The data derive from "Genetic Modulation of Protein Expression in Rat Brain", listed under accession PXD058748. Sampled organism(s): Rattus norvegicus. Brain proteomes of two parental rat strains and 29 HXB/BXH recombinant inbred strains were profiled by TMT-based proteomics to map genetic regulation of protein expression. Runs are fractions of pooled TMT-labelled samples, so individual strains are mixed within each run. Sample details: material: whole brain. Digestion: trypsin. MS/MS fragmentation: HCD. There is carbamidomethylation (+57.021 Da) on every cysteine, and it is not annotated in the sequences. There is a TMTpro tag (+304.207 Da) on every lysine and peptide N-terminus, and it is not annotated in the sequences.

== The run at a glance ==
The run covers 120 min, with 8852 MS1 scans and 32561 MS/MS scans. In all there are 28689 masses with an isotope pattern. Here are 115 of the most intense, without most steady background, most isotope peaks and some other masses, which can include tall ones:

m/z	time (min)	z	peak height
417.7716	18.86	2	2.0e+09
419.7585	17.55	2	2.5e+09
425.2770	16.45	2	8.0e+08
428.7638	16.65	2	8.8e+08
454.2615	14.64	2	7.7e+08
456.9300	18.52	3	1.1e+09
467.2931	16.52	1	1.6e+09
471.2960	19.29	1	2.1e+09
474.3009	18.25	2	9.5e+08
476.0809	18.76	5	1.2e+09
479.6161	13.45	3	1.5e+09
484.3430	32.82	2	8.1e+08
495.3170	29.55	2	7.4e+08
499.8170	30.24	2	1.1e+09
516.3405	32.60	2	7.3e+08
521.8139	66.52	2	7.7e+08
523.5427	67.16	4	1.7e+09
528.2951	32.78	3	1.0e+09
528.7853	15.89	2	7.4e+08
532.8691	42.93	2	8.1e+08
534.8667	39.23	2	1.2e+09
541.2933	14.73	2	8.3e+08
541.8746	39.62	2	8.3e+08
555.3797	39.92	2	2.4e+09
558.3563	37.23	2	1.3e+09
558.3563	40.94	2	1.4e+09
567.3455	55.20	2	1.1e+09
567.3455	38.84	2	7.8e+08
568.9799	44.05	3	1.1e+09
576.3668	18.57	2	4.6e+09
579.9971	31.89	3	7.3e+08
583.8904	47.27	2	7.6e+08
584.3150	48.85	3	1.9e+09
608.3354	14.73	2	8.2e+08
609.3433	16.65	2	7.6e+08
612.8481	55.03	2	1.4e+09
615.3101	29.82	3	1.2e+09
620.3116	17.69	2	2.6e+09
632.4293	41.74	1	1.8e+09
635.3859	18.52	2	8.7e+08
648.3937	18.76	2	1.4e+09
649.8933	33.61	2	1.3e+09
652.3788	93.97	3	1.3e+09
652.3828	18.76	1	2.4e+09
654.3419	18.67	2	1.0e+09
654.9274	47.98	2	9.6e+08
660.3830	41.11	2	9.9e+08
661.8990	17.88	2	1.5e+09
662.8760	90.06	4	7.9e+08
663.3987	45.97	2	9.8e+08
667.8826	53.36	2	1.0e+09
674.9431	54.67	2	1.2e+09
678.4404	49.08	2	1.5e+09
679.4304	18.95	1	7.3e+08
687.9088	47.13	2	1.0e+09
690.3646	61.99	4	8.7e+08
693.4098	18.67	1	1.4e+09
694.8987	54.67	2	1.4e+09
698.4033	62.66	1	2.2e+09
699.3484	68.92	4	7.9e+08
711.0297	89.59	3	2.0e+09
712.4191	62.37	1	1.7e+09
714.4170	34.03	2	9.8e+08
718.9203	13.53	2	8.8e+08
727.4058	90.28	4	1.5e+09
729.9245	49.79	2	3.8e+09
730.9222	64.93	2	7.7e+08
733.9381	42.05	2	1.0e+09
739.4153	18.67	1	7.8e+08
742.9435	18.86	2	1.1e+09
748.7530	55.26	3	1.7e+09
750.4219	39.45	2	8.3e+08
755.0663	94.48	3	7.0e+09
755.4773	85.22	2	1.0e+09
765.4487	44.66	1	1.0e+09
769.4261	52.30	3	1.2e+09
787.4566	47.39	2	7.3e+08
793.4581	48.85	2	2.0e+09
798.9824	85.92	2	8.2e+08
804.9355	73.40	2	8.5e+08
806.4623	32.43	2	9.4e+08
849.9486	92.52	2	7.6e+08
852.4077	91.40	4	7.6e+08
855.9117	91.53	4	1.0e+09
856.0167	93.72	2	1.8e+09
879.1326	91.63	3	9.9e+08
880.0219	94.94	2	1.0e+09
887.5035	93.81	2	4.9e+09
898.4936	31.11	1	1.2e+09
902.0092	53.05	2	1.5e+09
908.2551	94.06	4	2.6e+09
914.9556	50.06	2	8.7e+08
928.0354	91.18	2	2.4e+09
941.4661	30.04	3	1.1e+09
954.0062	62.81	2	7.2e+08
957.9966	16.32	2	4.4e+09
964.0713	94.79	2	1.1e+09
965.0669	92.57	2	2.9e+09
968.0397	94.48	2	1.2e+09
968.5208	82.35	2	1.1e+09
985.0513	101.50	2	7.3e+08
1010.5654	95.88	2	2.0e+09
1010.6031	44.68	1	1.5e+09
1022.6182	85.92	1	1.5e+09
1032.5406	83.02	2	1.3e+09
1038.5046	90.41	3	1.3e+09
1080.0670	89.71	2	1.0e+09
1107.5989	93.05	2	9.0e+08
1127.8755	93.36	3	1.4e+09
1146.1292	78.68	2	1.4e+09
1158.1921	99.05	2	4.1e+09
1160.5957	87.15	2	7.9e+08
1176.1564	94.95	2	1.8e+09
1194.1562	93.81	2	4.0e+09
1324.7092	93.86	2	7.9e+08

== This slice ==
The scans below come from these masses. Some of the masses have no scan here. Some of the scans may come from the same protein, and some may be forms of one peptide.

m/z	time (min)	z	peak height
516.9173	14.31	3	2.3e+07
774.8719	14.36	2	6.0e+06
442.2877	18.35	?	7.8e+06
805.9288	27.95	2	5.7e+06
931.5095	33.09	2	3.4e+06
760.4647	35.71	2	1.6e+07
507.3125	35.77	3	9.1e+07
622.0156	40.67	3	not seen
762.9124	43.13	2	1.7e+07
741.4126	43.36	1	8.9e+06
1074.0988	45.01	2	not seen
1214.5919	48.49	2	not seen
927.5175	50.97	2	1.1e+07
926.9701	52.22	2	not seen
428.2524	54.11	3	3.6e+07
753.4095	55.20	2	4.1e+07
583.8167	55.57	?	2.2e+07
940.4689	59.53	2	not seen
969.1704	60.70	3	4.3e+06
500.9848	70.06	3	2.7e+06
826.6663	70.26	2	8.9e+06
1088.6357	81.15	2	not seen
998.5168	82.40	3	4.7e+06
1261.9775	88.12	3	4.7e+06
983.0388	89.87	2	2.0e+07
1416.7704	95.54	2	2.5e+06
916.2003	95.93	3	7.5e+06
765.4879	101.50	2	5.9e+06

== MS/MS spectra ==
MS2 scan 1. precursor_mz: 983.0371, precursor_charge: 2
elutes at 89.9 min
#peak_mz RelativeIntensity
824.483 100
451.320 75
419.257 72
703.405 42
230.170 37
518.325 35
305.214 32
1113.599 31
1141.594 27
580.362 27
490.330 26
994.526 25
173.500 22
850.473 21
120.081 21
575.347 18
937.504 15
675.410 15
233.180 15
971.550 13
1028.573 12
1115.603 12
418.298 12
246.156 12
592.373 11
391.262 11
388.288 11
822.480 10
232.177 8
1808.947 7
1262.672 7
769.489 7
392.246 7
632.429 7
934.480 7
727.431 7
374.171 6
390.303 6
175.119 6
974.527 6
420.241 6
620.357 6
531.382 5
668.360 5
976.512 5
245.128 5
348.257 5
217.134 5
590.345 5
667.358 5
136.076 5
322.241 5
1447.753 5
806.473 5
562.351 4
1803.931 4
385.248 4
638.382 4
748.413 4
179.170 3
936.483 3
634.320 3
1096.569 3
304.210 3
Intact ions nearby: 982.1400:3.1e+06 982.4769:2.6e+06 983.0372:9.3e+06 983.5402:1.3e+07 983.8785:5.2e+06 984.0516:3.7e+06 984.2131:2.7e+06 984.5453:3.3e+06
Fragment ions: 120.081: imm F; 217.134: int. FP-CO; 245.128: int. FP; 305.214: intact tag; 374.171: int. PFE; 391.262: a1; 419.257: b1; 451.320: y1; 490.330: a2; 518.325: b2; 562.351: y2-H2O; 575.347: b3; 580.362: y2; 675.410: a4; 703.405: b4; 727.431: y3; 806.473: y4-H2O; 822.480: a5; 824.483: y4; 850.473: b5; 937.504: b6; 971.550: y5; 974.527: p-NH3(2+); 976.512: b7-H2O; 994.526: b7; 1028.573: y6; 1113.599: a8; 1115.603: y7; 1141.594: b8; 1262.672: y8; 1447.753: y10
Shortlist:
1) NVGQFSGFPFEK (prob. 0.99)

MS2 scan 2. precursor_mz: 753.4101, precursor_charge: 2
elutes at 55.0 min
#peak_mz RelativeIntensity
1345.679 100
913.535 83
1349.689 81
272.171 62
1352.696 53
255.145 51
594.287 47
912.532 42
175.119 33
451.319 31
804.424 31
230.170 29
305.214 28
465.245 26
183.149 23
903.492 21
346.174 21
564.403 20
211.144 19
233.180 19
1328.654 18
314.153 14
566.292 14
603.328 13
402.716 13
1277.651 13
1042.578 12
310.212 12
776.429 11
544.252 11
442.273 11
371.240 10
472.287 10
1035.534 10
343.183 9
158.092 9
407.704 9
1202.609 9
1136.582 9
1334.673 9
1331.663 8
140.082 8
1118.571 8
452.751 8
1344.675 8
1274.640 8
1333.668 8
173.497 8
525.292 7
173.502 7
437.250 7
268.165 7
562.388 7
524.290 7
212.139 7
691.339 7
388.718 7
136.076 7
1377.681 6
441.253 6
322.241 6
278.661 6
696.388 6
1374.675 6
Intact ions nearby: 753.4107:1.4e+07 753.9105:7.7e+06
Fragment ions: 158.092: y1-NH3; 175.119: y1; 255.145: y2-NH3; 272.171: y2; 305.214: intact tag; 310.212: int. PIV; 371.240: y3; 437.250: a1; 441.253: int. PIVM; 465.245: b1; 472.287: y4; 566.292: a2; 594.287: b2; 603.328: y5; 691.339: b3; 776.429: a4; 804.424: b4; 903.492: b5; 912.532: y8
Shortlist:
1) CEPIVMTVPR (prob. 0.99)

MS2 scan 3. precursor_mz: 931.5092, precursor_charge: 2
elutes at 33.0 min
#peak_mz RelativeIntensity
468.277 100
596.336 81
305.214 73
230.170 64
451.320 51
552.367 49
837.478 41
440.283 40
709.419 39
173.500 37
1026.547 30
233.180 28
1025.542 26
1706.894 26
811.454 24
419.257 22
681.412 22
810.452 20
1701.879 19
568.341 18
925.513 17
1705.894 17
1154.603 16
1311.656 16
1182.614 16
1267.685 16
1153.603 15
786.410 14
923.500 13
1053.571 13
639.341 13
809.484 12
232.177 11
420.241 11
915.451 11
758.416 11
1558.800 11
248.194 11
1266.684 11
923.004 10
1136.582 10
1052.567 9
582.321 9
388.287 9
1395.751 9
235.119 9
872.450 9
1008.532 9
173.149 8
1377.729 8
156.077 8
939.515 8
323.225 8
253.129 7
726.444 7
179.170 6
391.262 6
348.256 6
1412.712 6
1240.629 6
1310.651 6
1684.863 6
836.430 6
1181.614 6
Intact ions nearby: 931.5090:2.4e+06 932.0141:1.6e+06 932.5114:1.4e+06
Fragment ions: 305.214: intact tag; 440.283: a1; 451.320: y1; 468.277: b1; 552.367: y2; 568.341: a2; 596.336: b2; 681.412: y3; 709.419: b3; 809.484: a4; 810.452: y4; 837.478: b4; 923.004: p-NH3(2+); 923.500: p-NH3(2+)+i; 1025.542: y6; 1026.547: y6+i; 1052.567: b6; 1136.582: y7-NH3; 1153.603: y7; 1154.603: y7+i; 1181.614: b7; 1266.684: y8; 1267.685: y8+i; 1310.651: b8; 1377.729: y9-NH3
Shortlist:
1) YQLQSQEETK (prob. 0.99)

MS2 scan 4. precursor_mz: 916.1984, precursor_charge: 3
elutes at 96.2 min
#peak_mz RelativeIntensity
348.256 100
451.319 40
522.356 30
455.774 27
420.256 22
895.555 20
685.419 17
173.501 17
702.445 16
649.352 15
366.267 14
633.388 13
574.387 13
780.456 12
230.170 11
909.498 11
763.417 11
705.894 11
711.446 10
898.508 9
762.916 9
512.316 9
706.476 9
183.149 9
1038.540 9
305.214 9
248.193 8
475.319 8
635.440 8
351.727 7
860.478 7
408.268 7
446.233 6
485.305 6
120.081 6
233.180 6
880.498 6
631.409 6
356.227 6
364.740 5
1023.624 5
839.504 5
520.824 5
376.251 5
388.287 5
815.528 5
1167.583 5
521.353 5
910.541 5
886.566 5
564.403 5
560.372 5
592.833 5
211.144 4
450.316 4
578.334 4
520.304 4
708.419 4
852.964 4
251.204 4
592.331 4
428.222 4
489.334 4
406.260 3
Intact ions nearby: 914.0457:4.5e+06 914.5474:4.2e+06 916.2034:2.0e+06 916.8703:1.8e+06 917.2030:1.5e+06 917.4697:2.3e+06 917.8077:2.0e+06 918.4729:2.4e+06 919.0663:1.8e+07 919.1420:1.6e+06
Fragment ions: 305.214: intact tag; 356.227: b4(2+); 420.256: b5(2+); 451.319: y1; 455.774: b6(2+); 475.319: b2; 512.316: b7(2+); 522.356: y2; 574.387: b3; 592.331: b8(2+); 592.833: b8(2+)+i; 649.352: b9(2+); 685.419: y3; 705.894: b10(2+); 711.446: b4; 762.916: b11(2+); 763.417: b11(2+)+i; 839.504: b5; 895.555: y5; 910.541: b6; 1023.624: b7
Shortlist:
1) GLVHQAICNLNITLPIYAK (prob. 0.99)

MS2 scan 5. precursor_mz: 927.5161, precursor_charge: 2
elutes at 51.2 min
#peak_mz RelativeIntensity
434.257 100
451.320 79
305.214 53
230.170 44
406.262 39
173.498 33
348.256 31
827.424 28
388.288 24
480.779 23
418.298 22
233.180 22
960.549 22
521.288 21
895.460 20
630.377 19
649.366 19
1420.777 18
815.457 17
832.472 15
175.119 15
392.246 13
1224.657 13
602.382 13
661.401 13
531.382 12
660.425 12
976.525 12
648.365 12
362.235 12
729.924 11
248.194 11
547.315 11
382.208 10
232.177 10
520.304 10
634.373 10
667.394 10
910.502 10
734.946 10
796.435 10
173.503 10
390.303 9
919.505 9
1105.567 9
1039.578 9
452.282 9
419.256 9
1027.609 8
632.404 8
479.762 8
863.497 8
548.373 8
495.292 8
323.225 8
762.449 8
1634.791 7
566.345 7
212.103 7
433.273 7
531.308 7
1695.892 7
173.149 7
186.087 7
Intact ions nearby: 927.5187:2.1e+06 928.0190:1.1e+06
Fragment ions: 305.214: intact tag; 382.208: int. PVGQ; 406.262: a1; 434.257: b1; 451.320: y1; 495.292: int. PVGQI; 531.308: b2; 566.345: y2; 602.382: a3; 630.377: b3; 667.394: y3; 815.457: b5; 827.424: y4; 1027.609: b7; 1039.578: y6; 1224.657: y8; 1420.777: y10
Shortlist:
1) EPVGQIVCTDK (prob. 0.99)

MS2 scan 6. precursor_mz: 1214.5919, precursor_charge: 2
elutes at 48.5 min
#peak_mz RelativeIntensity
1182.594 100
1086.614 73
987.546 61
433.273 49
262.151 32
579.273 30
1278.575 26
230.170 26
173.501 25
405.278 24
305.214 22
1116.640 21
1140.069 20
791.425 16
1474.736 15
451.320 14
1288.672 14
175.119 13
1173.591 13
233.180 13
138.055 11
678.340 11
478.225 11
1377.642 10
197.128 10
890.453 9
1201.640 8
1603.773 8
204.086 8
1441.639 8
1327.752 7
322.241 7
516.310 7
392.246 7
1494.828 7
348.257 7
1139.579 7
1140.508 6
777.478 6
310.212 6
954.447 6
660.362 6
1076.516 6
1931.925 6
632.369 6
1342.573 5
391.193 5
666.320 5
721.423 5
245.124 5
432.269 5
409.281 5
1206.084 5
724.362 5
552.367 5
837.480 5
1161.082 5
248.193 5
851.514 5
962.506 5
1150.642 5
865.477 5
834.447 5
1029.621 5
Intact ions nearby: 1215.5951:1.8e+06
Fragment ions: 175.119: y1; 197.128: int. VP; 245.124: y2-NH3; 262.151: y2; 305.214: intact tag; 310.212: int. PVL; 391.193: y3; 405.278: a1; 409.281: int. VPVL; 433.273: b1; 478.225: y4; 516.310: b2-CH4SO; 579.273: y5; 660.362: b4-CH4SO; 678.340: y6; 724.362: b4; 791.425: y7; 890.453: b6-CH4SO; 954.447: b6; 987.546: y9; 1076.516: b8-CH4SO; 1086.614: y10; 1140.508: b8; 1182.594: p-CH4SO(2+); 1201.640: y11; 1206.084: p-NH3(2+); 1278.575: b10-CH4SO; 1288.672: y12; 1342.573: b10; 1377.642: b11-CH4SO; 1441.639: b11; 1474.736: y14; 1603.773: y15; 1931.925: y19-CH4SO
Shortlist:
1) QM[Oxidation]GSTEGESDVPVLVTSESR (prob. 0.99)

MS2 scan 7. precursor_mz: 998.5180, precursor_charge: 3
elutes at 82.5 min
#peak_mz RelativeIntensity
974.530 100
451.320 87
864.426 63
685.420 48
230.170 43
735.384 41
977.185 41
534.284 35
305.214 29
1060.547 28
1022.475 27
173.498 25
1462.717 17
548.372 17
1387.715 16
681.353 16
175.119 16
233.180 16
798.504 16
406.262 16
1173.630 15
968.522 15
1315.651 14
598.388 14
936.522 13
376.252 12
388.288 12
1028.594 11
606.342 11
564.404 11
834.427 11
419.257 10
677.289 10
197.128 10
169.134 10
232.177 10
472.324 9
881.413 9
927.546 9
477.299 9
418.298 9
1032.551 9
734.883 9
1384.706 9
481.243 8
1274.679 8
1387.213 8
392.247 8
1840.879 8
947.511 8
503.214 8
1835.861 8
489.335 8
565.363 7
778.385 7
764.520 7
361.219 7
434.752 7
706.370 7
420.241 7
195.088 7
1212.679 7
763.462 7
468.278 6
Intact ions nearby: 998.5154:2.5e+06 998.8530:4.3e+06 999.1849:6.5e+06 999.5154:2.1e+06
Fragment ions: 305.214: intact tag; 392.247: b1; 451.320: y1; 564.404: y2; 706.370: b4; 764.520: y4; 834.427: b5; 947.511: b6; 977.185: p-CH4SO(3+); 1462.717: b10
Shortlist:
1) SGQEQIEDRDTM[Oxidation]DFSGLSLIK (prob. 0.90)
Looks chimeric with: TAEEEPVITHGFTM[Oxidation]TTEISFK, 3+, precursor 998.19. Ions: 477.299: b2; 598.388: y2; 606.342: b3; 685.420: y3; 735.384: b4; 798.504: y4; 864.426: b5; 927.546: y5; 1028.594: y6; 1060.547: b7; 1173.630: b8; 1274.679: b9

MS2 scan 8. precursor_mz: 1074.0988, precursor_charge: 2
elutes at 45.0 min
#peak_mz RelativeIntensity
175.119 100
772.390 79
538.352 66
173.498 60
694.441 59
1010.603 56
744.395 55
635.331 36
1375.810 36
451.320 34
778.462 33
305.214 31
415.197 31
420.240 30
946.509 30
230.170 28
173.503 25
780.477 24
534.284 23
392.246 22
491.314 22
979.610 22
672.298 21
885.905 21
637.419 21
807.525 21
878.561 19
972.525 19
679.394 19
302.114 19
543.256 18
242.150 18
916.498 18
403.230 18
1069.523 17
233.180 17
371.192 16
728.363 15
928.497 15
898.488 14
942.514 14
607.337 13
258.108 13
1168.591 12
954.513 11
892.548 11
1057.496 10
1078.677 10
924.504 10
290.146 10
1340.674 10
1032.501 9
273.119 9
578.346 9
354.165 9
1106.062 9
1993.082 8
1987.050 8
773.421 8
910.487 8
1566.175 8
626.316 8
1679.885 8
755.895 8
Fragment ions: 242.150: int. ALG; 305.214: intact tag; 392.246: a1; 420.240: b1; 451.320: y1; 534.284: b2; 538.352: y2; 607.337: a3; 626.316: b9-H2O(2+); 635.331: b3; 637.419: y3; 694.441: y4; 744.395: a4; 755.895: b12(2+); 772.390: b4; 807.525: y5; 878.561: y6; 979.610: y7; 1069.523: b7; 1078.677: y8; 1168.591: b8; 1340.674: b10; 1375.810: y11
Shortlist:
1) DNTHPAEVTALGVSK (prob. 0.99)

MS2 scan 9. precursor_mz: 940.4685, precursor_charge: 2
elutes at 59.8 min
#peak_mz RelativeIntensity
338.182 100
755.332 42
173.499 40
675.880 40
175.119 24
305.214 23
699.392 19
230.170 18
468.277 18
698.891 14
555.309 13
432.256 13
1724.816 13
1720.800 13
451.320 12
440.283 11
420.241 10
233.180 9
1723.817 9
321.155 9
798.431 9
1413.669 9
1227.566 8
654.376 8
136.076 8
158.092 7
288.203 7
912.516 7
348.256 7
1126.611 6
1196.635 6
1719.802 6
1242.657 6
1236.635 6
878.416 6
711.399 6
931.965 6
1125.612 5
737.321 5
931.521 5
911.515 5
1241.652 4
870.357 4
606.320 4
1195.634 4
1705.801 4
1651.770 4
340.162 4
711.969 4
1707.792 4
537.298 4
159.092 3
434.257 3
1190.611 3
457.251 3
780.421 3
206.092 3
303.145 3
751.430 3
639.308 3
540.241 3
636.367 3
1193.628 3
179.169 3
Fragment ions: 136.076: imm Y; 158.092: y1-NH3; 175.119: y1; 305.214: intact tag; 321.155: y2-NH3; 338.182: y2; 440.283: a1; 468.277: b1; 537.298: b2-H2O; 540.241: y4; 555.309: b2; 636.367: b3-H2O; 654.376: b3; 711.399: b4; 737.321: y6-H2O; 755.332: y6; 780.421: b5-H2O; 798.431: b5; 870.357: y7; 911.515: b6; 931.965: p-NH3(2+); 1125.612: b8; 1126.611: b8+i
Shortlist:
1) YSVGSLVDSQSDYR (prob. 0.99)

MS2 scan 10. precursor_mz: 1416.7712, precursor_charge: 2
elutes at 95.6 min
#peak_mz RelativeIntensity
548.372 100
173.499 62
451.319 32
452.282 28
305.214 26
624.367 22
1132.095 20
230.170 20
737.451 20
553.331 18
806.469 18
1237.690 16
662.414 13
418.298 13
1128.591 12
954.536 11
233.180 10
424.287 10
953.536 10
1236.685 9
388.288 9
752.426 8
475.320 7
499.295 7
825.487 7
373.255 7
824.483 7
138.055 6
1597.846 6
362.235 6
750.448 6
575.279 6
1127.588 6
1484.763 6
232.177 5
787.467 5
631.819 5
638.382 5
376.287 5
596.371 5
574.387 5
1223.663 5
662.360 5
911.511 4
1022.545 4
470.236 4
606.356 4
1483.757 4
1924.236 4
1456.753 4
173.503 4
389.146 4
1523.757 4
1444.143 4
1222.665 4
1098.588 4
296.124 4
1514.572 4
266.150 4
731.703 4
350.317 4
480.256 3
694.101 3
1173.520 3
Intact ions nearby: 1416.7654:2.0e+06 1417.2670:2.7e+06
Fragment ions: 305.214: intact tag; 424.287: a1; 451.319: y1; 452.282: b1; 548.372: y2; 553.331: b2; 575.279: int. PSVFGS; 596.371: a3; 606.356: b3-H2O; 624.367: b3; 662.414: y3; 737.451: b4; 806.469: y5; 824.483: b5; 825.487: b5+i; 911.511: b6; 953.536: y6; 954.536: y6+i; 1022.545: b7-H2O; 1127.588: b8; 1132.095: y19-NH3(2+); 1222.665: b9-H2O; 1223.663: b9-H2O+i; 1236.685: y9; 1483.757: b11; 1484.763: b11+i
Shortlist:
1) FTALSSESIENLPSVFGSNPK (prob. 0.99)

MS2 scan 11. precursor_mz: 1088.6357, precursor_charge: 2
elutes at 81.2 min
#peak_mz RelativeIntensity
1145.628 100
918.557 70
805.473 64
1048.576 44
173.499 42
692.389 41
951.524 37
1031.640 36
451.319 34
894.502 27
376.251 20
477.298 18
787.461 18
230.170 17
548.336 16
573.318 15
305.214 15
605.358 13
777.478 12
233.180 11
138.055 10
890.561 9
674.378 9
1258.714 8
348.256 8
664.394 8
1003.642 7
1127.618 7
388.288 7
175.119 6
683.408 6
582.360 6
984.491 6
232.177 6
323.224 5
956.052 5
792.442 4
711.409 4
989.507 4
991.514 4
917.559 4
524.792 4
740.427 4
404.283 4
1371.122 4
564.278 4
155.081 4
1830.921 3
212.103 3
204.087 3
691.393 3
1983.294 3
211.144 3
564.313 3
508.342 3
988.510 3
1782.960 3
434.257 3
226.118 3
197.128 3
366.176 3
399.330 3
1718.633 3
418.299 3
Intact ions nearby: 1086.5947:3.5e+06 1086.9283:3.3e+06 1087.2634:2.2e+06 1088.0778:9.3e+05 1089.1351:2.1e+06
Fragment ions: 155.081: int. PG; 211.144: int. LP; 212.103: int. GPG; 305.214: intact tag; 348.256: a1; 366.176: int. PGPGG; 376.251: b1; 451.319: y1; 477.298: b2; 524.792: y8(2+); 548.336: b3; 564.313: y9-H2O(2+); 573.318: y9(2+); 582.360: y2; 605.358: b4; 664.394: a5; 674.378: b5-H2O; 683.408: y3; 692.389: b5; 740.427: y4; 777.478: a6; 787.461: b6-H2O; 805.473: b6; 890.561: a7; 894.502: y6; 918.557: b7; 951.524: y7; 1003.642: a8; 1031.640: b8; 1048.576: y8; 1127.618: y9-H2O; 1145.628: y9; 1258.714: y10
Shortlist:
1) ATAGSLILPPGPGGTMK (prob. 0.99)

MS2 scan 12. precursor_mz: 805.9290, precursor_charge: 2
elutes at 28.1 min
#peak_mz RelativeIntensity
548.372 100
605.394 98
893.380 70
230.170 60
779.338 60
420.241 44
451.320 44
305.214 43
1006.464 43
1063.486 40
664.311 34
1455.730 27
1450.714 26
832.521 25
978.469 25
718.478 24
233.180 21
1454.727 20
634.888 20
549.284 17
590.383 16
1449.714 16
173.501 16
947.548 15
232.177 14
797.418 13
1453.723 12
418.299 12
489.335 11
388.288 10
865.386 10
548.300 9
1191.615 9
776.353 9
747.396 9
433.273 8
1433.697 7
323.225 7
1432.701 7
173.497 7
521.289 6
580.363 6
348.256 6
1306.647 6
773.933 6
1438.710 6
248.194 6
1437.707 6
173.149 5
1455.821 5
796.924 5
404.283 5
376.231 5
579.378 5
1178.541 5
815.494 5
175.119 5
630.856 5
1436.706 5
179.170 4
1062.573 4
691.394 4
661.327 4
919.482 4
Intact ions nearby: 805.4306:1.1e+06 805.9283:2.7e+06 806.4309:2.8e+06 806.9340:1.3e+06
Fragment ions: 305.214: intact tag; 420.241: b1; 451.320: y1; 521.289: a2; 548.372: y2; 549.284: b2; 605.394: y3; 664.311: b3; 718.478: y4; 779.338: b4; 796.924: p-H2O(2+); 797.418: p-NH3(2+); 815.494: y5-NH3; 832.521: y5; 865.386: a5; 893.380: b5; 947.548: y6; 978.469: a6; 1006.464: b6; 1062.573: y7; 1063.486: b7; 1191.615: y8
Shortlist:
1) DEDDNLGPK (prob. 0.99)

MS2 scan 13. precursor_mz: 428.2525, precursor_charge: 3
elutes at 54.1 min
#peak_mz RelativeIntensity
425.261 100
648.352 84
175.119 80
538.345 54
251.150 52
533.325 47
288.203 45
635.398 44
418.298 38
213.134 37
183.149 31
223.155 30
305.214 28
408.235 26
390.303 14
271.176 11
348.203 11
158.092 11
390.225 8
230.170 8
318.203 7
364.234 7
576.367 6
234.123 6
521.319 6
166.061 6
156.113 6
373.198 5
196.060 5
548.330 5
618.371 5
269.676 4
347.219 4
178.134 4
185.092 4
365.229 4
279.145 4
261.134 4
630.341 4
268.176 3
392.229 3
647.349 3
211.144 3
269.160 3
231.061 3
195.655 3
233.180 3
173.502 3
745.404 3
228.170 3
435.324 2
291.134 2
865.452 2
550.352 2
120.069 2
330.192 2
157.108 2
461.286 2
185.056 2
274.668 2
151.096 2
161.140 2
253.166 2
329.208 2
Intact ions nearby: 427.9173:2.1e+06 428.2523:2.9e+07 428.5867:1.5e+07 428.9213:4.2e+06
Fragment ions: 157.108: y1-H2O; 158.092: y1-NH3; 175.119: y1; 183.149: int. PL-CO; 211.144: int. PL; 213.134: y3(2+); 223.155: int. LH-CO; 231.061: int. DD; 251.150: int. LH; 269.676: y4(2+); 271.176: y2-NH3; 288.203: y2; 305.214: intact tag; 318.203: y5(2+); 348.203: int. PLH; 364.234: int. LHL; 390.303: a1; 408.235: y3-NH3; 418.298: b1; 425.261: y3; 461.286: int. PLHL; 521.319: y4-NH3; 533.325: b2; 538.345: y4; 618.371: y5-NH3; 630.341: b3-H2O; 635.398: y5; 648.352: b3; 745.404: b4; 865.452: y7
Shortlist:
1) LDDPLHLR (prob. 0.99)

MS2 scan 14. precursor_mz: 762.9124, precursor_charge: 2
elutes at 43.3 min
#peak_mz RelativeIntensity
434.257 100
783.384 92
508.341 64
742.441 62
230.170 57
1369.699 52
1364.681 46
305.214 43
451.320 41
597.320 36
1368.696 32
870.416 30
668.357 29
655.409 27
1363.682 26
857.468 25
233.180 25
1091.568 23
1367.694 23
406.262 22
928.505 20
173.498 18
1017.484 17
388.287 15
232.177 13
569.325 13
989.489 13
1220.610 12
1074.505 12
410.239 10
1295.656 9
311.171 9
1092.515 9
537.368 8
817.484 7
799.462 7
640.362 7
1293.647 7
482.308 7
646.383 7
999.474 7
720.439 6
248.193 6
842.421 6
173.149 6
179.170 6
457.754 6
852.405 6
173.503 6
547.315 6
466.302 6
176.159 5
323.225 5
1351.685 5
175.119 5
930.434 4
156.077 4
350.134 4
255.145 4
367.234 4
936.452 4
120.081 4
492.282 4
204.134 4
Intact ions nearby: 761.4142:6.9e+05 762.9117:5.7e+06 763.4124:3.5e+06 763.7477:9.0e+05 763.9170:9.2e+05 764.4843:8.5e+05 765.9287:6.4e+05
Fragment ions: 120.081: imm F; 305.214: intact tag; 350.134: int. YAD; 406.262: a1; 434.257: b1; 451.320: y1; 508.341: y2; 569.325: a2; 597.320: b2; 640.362: a3; 655.409: y3; 668.357: b3; 742.441: y4; 783.384: b4; 842.421: a5; 852.405: b5-H2O; 857.468: y5; 870.416: b5; 928.505: y6; 989.489: a6; 999.474: b6-H2O; 1017.484: b6; 1074.505: b7; 1091.568: y7
Shortlist:
1) EYADSFGK (prob. 0.99)

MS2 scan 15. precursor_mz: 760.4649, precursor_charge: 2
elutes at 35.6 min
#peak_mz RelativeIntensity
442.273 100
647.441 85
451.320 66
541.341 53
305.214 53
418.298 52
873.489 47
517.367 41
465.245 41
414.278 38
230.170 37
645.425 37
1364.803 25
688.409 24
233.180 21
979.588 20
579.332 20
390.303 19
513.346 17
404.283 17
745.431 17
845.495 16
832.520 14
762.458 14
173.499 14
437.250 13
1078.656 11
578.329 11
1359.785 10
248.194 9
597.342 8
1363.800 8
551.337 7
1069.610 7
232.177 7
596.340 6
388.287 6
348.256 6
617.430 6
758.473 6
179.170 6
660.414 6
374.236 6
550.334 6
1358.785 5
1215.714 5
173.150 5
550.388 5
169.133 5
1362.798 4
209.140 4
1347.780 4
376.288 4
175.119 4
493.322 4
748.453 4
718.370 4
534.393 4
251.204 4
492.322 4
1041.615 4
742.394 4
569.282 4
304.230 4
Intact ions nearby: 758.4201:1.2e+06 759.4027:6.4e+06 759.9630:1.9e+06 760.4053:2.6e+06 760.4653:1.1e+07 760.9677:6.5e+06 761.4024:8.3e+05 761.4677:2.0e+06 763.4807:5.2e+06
Fragment ions: 305.214: intact tag; 414.278: a1; 437.250: b5(2+); 442.273: b1; 451.320: y1; 513.346: a2; 541.341: b2; 550.388: y2; 647.441: y3; 660.414: a3; 688.409: b3; 745.431: b4; 758.473: y4-NH3; 832.520: y5; 845.495: a5; 873.489: b5; 979.588: y6; 1041.615: a7; 1069.610: b7; 1078.656: y7
Shortlist:
1) HVFGQPVK (prob. 0.99)

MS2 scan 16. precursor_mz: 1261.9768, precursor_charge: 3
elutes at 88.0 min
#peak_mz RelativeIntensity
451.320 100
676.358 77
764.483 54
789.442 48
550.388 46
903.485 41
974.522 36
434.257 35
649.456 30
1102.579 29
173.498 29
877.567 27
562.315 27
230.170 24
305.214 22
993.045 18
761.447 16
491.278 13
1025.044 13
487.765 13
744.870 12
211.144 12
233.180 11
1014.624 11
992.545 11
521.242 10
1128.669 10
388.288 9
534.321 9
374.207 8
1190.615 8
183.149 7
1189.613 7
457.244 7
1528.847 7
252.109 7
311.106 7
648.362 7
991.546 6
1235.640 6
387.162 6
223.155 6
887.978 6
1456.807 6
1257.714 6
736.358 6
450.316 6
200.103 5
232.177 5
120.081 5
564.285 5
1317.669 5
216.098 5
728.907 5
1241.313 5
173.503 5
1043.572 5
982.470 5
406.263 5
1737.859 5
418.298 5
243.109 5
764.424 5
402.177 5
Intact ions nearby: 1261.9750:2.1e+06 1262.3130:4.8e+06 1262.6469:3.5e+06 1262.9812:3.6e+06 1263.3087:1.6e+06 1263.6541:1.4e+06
Fragment ions: 120.081: imm F; 183.149: int. PL-CO; 200.103: int. AQ; 211.144: int. PL; 216.098: int. QS; 243.109: int. QN; 252.109: int. NH; 305.214: intact tag; 311.106: int. YM[Oxidation]; 374.207: int. PLY; 387.162: int. SQNG; 406.263: a1; 434.257: b1; 451.320: y1; 491.278: b2; 521.242: int. PLYM[Oxidation]; 534.321: a3; 550.388: y2; 562.315: b3; 648.362: a4; 649.456: y3; 676.358: b4; 728.907: y10(2+); 761.447: a5; 764.424: y11(2+); 764.483: y4; 789.442: b5; 877.567: y5; 903.485: b6; 974.522: b7; 1014.624: y6; 1102.579: b8; 1128.669: y7; 1189.613: b9; 1190.615: b9+i; 1257.714: y8; 1317.669: b10; 1456.807: y10
Shortlist:
1) EGANINAQSQNGFTPLYM[Oxidation]AAQENHIDVVK (prob. 0.99)

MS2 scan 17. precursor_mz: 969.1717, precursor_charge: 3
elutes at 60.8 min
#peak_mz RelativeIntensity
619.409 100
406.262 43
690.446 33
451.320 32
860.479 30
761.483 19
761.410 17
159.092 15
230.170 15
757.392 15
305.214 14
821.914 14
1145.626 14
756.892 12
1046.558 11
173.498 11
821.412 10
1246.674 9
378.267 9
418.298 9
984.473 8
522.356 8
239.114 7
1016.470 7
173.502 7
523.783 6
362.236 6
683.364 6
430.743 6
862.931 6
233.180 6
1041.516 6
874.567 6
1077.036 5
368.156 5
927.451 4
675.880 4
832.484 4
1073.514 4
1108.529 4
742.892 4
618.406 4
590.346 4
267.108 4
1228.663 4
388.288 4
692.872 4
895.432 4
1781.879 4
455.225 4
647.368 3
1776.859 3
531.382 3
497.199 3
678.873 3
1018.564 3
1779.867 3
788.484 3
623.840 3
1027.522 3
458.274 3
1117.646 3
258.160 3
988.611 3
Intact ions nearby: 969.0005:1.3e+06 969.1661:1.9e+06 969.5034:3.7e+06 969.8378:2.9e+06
Fragment ions: 159.092: imm W; 239.114: int. TH; 267.108: int. HE; 305.214: intact tag; 368.156: int. THE; 378.267: a1; 406.262: b1; 451.320: y1; 455.225: int. PSGNV; 497.199: int. THEE; 522.356: y2; 590.346: b3; 619.409: y3; 623.840: y9-H2O(2+); 647.368: b4; 683.364: b10-H2O(2+); 690.446: y4; 756.892: b11(2+); 757.392: b11(2+)+i; 761.410: b5; 761.483: y5; 821.412: b12(2+); 821.914: y12-NH3(2+); 832.484: a6; 860.479: b6; 874.567: y6; 988.611: y7; 1016.470: b15(2+); 1018.564: a7; 1046.558: b7; 1108.529: b17(2+); 1117.646: y8; 1145.626: b8; 1228.663: b9-H2O; 1246.674: b9
Shortlist:
1) TPSGNVWVTHEEM[Oxidation]ENLAAPAK (prob. 0.99)

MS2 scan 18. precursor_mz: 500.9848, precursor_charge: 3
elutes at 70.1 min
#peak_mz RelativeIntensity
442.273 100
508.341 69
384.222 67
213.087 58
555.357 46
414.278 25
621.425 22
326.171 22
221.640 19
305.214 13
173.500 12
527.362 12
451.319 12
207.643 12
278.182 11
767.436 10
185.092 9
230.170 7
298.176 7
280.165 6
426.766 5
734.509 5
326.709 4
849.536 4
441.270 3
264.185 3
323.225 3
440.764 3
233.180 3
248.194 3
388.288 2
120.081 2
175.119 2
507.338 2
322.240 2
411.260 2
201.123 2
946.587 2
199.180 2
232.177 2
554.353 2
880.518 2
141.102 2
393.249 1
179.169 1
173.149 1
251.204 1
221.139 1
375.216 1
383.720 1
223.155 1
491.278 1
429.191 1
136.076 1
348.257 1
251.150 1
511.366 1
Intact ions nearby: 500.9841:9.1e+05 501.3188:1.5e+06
Fragment ions: 185.092: int. PD-CO; 213.087: int. PD; 221.640: b1(2+); 278.182: b2(2+); 305.214: intact tag; 326.171: int. LPD; 326.709: b3(2+); 375.216: b4-H2O(2+); 384.222: b4(2+); 414.278: a1; 440.764: b5(2+); 441.270: b5(2+)+i; 442.273: b1; 451.319: y1; 508.341: y2; 527.362: a2; 555.357: b2; 621.425: y3; 734.509: y4; 767.436: b4; 849.536: y5; 880.518: b5; 946.587: y6
Shortlist:
1) HLPDLLGK (prob. 0.99)

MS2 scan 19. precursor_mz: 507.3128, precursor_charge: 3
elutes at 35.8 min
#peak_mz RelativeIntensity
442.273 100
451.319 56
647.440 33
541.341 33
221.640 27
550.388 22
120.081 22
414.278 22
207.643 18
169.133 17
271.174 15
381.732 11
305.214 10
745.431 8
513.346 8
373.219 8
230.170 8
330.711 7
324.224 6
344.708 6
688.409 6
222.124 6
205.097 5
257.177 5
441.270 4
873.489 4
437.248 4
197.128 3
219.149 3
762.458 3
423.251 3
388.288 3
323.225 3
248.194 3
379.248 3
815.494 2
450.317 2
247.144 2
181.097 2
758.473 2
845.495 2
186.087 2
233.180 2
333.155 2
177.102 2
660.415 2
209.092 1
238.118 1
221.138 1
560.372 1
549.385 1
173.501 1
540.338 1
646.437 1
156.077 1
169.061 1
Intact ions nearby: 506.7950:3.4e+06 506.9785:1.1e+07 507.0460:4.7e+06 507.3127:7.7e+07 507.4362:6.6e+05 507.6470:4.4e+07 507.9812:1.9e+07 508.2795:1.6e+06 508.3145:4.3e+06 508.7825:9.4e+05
Same neutral mass as scan 15, in a different charge state and at about the same time. Recurring here: that scan's b2, b3, b4, b5, b5(2+), y1, y2 and y3.
Fragment ions: 120.081: imm F; 169.133: int. PV-CO; 177.102: int. FG-CO; 186.087: int. GQ; 197.128: int. PV; 205.097: int. FG; 219.149: int. VF-CO; 221.640: b1(2+); 247.144: int. VF; 271.174: b2(2+); 305.214: intact tag; 324.224: y3(2+); 333.155: int. FGQ; 344.708: b3(2+); 373.219: b4(2+); 414.278: a1; 437.248: b5(2+); 442.273: b1; 451.319: y1; 513.346: a2; 541.341: b2; 550.388: y2; 647.440: y3; 660.415: a3; 688.409: b3; 745.431: b4; 758.473: y4-NH3; 815.494: y5-NH3; 845.495: a5; 873.489: b5
Shortlist:
1) HVFGQPVK (prob. 0.99)

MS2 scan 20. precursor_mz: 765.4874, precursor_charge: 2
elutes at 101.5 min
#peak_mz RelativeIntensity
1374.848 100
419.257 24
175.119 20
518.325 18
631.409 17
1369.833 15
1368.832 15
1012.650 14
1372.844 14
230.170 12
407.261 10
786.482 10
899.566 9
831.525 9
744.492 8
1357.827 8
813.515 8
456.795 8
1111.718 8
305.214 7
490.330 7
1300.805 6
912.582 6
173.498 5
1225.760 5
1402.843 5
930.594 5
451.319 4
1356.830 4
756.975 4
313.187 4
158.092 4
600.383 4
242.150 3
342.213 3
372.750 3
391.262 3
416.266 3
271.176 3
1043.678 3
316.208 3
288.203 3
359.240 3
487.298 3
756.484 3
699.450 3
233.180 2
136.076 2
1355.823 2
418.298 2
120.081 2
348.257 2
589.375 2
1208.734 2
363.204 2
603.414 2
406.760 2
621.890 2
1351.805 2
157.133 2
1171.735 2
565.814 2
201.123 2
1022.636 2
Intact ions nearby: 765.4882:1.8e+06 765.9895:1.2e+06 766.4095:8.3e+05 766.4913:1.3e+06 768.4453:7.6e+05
Fragment ions: 158.092: y1-NH3; 175.119: y1; 201.123: int. IS; 242.150: int. LQ; 271.176: y2-NH3; 288.203: y2; 305.214: intact tag; 313.187: int. LQA; 342.213: y3-NH3; 359.240: y3; 391.262: a1; 419.257: b1; 487.298: y4; 490.330: a2; 518.325: b2; 600.383: y5; 603.414: a3; 631.409: b3; 699.450: y6; 744.492: b4; 756.484: p-H2O(2+); 756.975: p-NH3(2+); 786.482: y7; 813.515: b5-H2O; 831.525: b5; 899.566: y8; 912.582: b6-H2O; 930.594: b6; 1012.650: y9; 1043.678: b7; 1111.718: y10; 1171.735: b8
Shortlist:
1) NVLISVLQAIR (prob. 0.99)

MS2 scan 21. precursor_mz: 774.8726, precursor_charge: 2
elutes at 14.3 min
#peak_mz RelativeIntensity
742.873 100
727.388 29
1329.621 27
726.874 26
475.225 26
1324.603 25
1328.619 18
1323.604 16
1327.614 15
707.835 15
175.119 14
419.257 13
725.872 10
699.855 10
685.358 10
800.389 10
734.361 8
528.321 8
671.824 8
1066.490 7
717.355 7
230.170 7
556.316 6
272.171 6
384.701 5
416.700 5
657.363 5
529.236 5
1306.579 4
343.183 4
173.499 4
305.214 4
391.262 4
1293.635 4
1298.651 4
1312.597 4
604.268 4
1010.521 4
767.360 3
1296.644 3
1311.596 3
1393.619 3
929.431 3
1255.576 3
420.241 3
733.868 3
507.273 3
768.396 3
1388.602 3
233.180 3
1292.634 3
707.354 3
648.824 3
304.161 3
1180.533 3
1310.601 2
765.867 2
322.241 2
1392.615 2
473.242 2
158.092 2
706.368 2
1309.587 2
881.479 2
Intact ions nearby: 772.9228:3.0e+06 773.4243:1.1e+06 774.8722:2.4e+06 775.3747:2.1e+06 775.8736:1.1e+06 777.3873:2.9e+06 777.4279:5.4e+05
Fragment ions: 158.092: y1-NH3; 175.119: y1; 304.161: y2; 305.214: intact tag; 391.262: a1; 419.257: b1; 473.242: b5(2+); 475.225: y4; 528.321: a2; 556.316: b2; 604.268: y5; 657.363: a3; 685.358: b3; 717.355: y6; 742.873: p-CH4SO(2+); 765.867: p-H2O(2+); 768.396: b4-CH4SO; 800.389: y7-CH4SO; 881.479: b5-CH4SO; 929.431: y8-CH4SO; 1010.521: b6-CH4SO; 1066.490: y9-CH4SO
Shortlist:
1) NHEM[Oxidation]LEGNER (prob. 0.99)

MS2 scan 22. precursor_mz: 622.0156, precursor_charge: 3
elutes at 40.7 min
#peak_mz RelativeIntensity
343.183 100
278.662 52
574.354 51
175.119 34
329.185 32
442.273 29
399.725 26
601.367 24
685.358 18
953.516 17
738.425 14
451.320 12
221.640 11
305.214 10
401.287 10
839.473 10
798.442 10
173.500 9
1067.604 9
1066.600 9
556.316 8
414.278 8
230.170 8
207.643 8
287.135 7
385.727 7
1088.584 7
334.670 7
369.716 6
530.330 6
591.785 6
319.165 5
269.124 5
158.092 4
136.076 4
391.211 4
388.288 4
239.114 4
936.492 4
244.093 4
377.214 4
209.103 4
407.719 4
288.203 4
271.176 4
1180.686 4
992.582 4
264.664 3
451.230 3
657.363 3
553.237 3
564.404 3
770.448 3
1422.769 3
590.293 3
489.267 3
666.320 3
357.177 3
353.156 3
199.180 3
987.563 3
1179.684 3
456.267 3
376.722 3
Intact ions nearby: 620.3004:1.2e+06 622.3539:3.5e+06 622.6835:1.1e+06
Fragment ions: 158.092: y1-NH3; 175.119: y1; 209.103: int. HA; 221.640: b1(2+); 239.114: int. TH; 244.093: int. NE; 271.176: y2-NH3; 278.662: b2(2+); 288.203: y2; 305.214: intact tag; 334.670: b3-NH3(2+); 343.183: b3(2+); 353.156: int. NTH; 357.177: int. NEL; 369.716: y6(2+); 391.211: b4-NH3(2+); 399.725: b4(2+); 401.287: y3; 414.278: a1; 442.273: b1; 451.230: int. HAEL; 456.267: b5(2+); 530.330: y4; 556.316: b2; 601.367: y5; 657.363: a3; 685.358: b3; 738.425: y6; 770.448: a4; 798.442: b4; 839.473: y7; 936.492: y8-NH3; 953.516: y8; 1066.600: y9; 1067.604: y9+i; 1179.684: y10; 1180.686: y10+i; 1422.769: y12
Shortlist:
1) HNELINTHAELLR (prob. 0.99)

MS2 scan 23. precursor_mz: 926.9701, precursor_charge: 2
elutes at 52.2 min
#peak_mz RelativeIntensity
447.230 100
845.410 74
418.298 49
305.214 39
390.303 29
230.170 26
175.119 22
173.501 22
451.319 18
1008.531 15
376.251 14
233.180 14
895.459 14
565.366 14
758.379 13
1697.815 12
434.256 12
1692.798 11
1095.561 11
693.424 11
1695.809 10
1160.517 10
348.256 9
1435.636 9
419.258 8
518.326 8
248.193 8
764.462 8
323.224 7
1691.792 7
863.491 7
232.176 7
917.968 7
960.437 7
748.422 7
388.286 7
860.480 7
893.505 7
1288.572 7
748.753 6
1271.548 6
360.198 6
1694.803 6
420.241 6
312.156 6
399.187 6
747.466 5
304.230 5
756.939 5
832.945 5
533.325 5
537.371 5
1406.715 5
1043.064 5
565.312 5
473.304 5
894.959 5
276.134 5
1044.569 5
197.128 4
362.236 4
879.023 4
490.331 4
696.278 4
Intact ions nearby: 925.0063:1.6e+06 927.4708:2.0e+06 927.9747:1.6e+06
Fragment ions: 175.119: y1; 197.128: int. PV; 276.134: int. FQ; 305.214: intact tag; 312.156: int. PVD; 360.198: y3; 390.303: a1; 399.187: int. DSPV; 418.298: b1; 447.230: y4; 537.371: a2; 565.366: b2; 693.424: b3; 758.379: y7; 764.462: b4; 845.410: y8; 893.505: b5; 917.968: p-H2O(2+); 960.437: y9; 1008.531: b6; 1095.561: b7; 1160.517: y11; 1271.548: y12-NH3; 1288.572: y12; 1406.715: b10; 1435.636: y13
Shortlist:
1) LFQAEDSPVDSQGR (prob. 0.99)

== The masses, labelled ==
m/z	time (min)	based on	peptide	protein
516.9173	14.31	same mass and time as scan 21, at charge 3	NHEM[Oxidation]LEGNER	Gria2
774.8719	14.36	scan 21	NHEM[Oxidation]LEGNER	Gria2
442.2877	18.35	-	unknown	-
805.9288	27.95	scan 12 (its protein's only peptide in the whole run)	DEDDNLGPK	Frs2 (rests on one peptide)
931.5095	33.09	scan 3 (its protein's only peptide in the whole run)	YQLQSQEETK	Nav1 (rests on one peptide)
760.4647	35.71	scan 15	HVFGQPVK	Coro1b
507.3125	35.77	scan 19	HVFGQPVK	Coro1b
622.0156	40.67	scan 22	HNELINTHAELLR	Hip1r
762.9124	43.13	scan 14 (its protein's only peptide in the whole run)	EYADSFGK	Pcyt2 (rests on one peptide)
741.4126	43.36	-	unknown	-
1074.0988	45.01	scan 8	DNTHPAEVTALGVSK	Wdfy3
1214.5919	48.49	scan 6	QM[Oxidation]GSTEGESDVPVLVTSESR	Ank2
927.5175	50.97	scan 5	EPVGQIVCTDK	Wdfy3
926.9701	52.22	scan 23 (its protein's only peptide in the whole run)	LFQAEDSPVDSQGR	Ipo13 (rests on one peptide)
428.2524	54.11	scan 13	LDDPLHLR	Hip1r
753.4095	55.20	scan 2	CEPIVMTVPR	Coro1b (or a close relative)
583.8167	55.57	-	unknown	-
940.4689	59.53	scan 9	YSVGSLVDSQSDYR	Ppfia2
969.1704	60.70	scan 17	TPSGNVWVTHEEM[Oxidation]ENLAAPAK	Ppfia2
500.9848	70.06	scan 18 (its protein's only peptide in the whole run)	HLPDLLGK	Heatr6 (rests on one peptide)
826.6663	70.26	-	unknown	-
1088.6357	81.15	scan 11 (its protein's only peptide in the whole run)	ATAGSLILPPGPGGTMK	Fcho1 (rests on one peptide)
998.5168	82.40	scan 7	SGQEQIEDRDTM[Oxidation]DFSGLSLIK	Hip1r
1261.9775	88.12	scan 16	EGANINAQSQNGFTPLYM[Oxidation]AAQENHIDVVK	Ank2
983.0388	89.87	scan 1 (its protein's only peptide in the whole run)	NVGQFSGFPFEK	Dek (rests on one peptide)
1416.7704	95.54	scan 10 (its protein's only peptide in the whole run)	FTALSSESIENLPSVFGSNPK	Gbf1 (rests on one peptide)
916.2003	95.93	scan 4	GLVHQAICNLNITLPIYAK	Ank2
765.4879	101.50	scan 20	NVLISVLQAIR	Cyfip2

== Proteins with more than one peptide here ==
- Scans 2, 15 and 19: 2 peptides of Coronin-1B (Coro1b, O89046). These scans cover residues 14-21 and 345-354 of its 484 residues. 1 of the peptides could also come from a close relative.
- Scans 4, 6 and 16: 3 peptides of Ankyrin 2 (Ank2, A0A0G2KAS9). These scans cover residues 134-162, 1454-1472 and 2651-2670 of its 4013 residues.
- Scans 5 and 8: 2 peptides of WD repeat and FYVE domain-containing protein 3 (Wdfy3, A0A8I6A7K7). These scans cover residues 3021-3031 and 3405-3419 of its 3525 residues.
- Scans 7, 13 and 22: 3 peptides of Huntingtin-interacting protein 1-related protein (Hip1r, Q99PW9). These scans cover residues 467-479, 653-660 and 966-986 of its 1079 residues.
- Scans 9 and 17: 2 peptides of PTPRF interacting protein alpha 2 (Ppfia2, A0A8I6AM56). These scans cover residues 561-574 and 979-999 of its 1261 residues.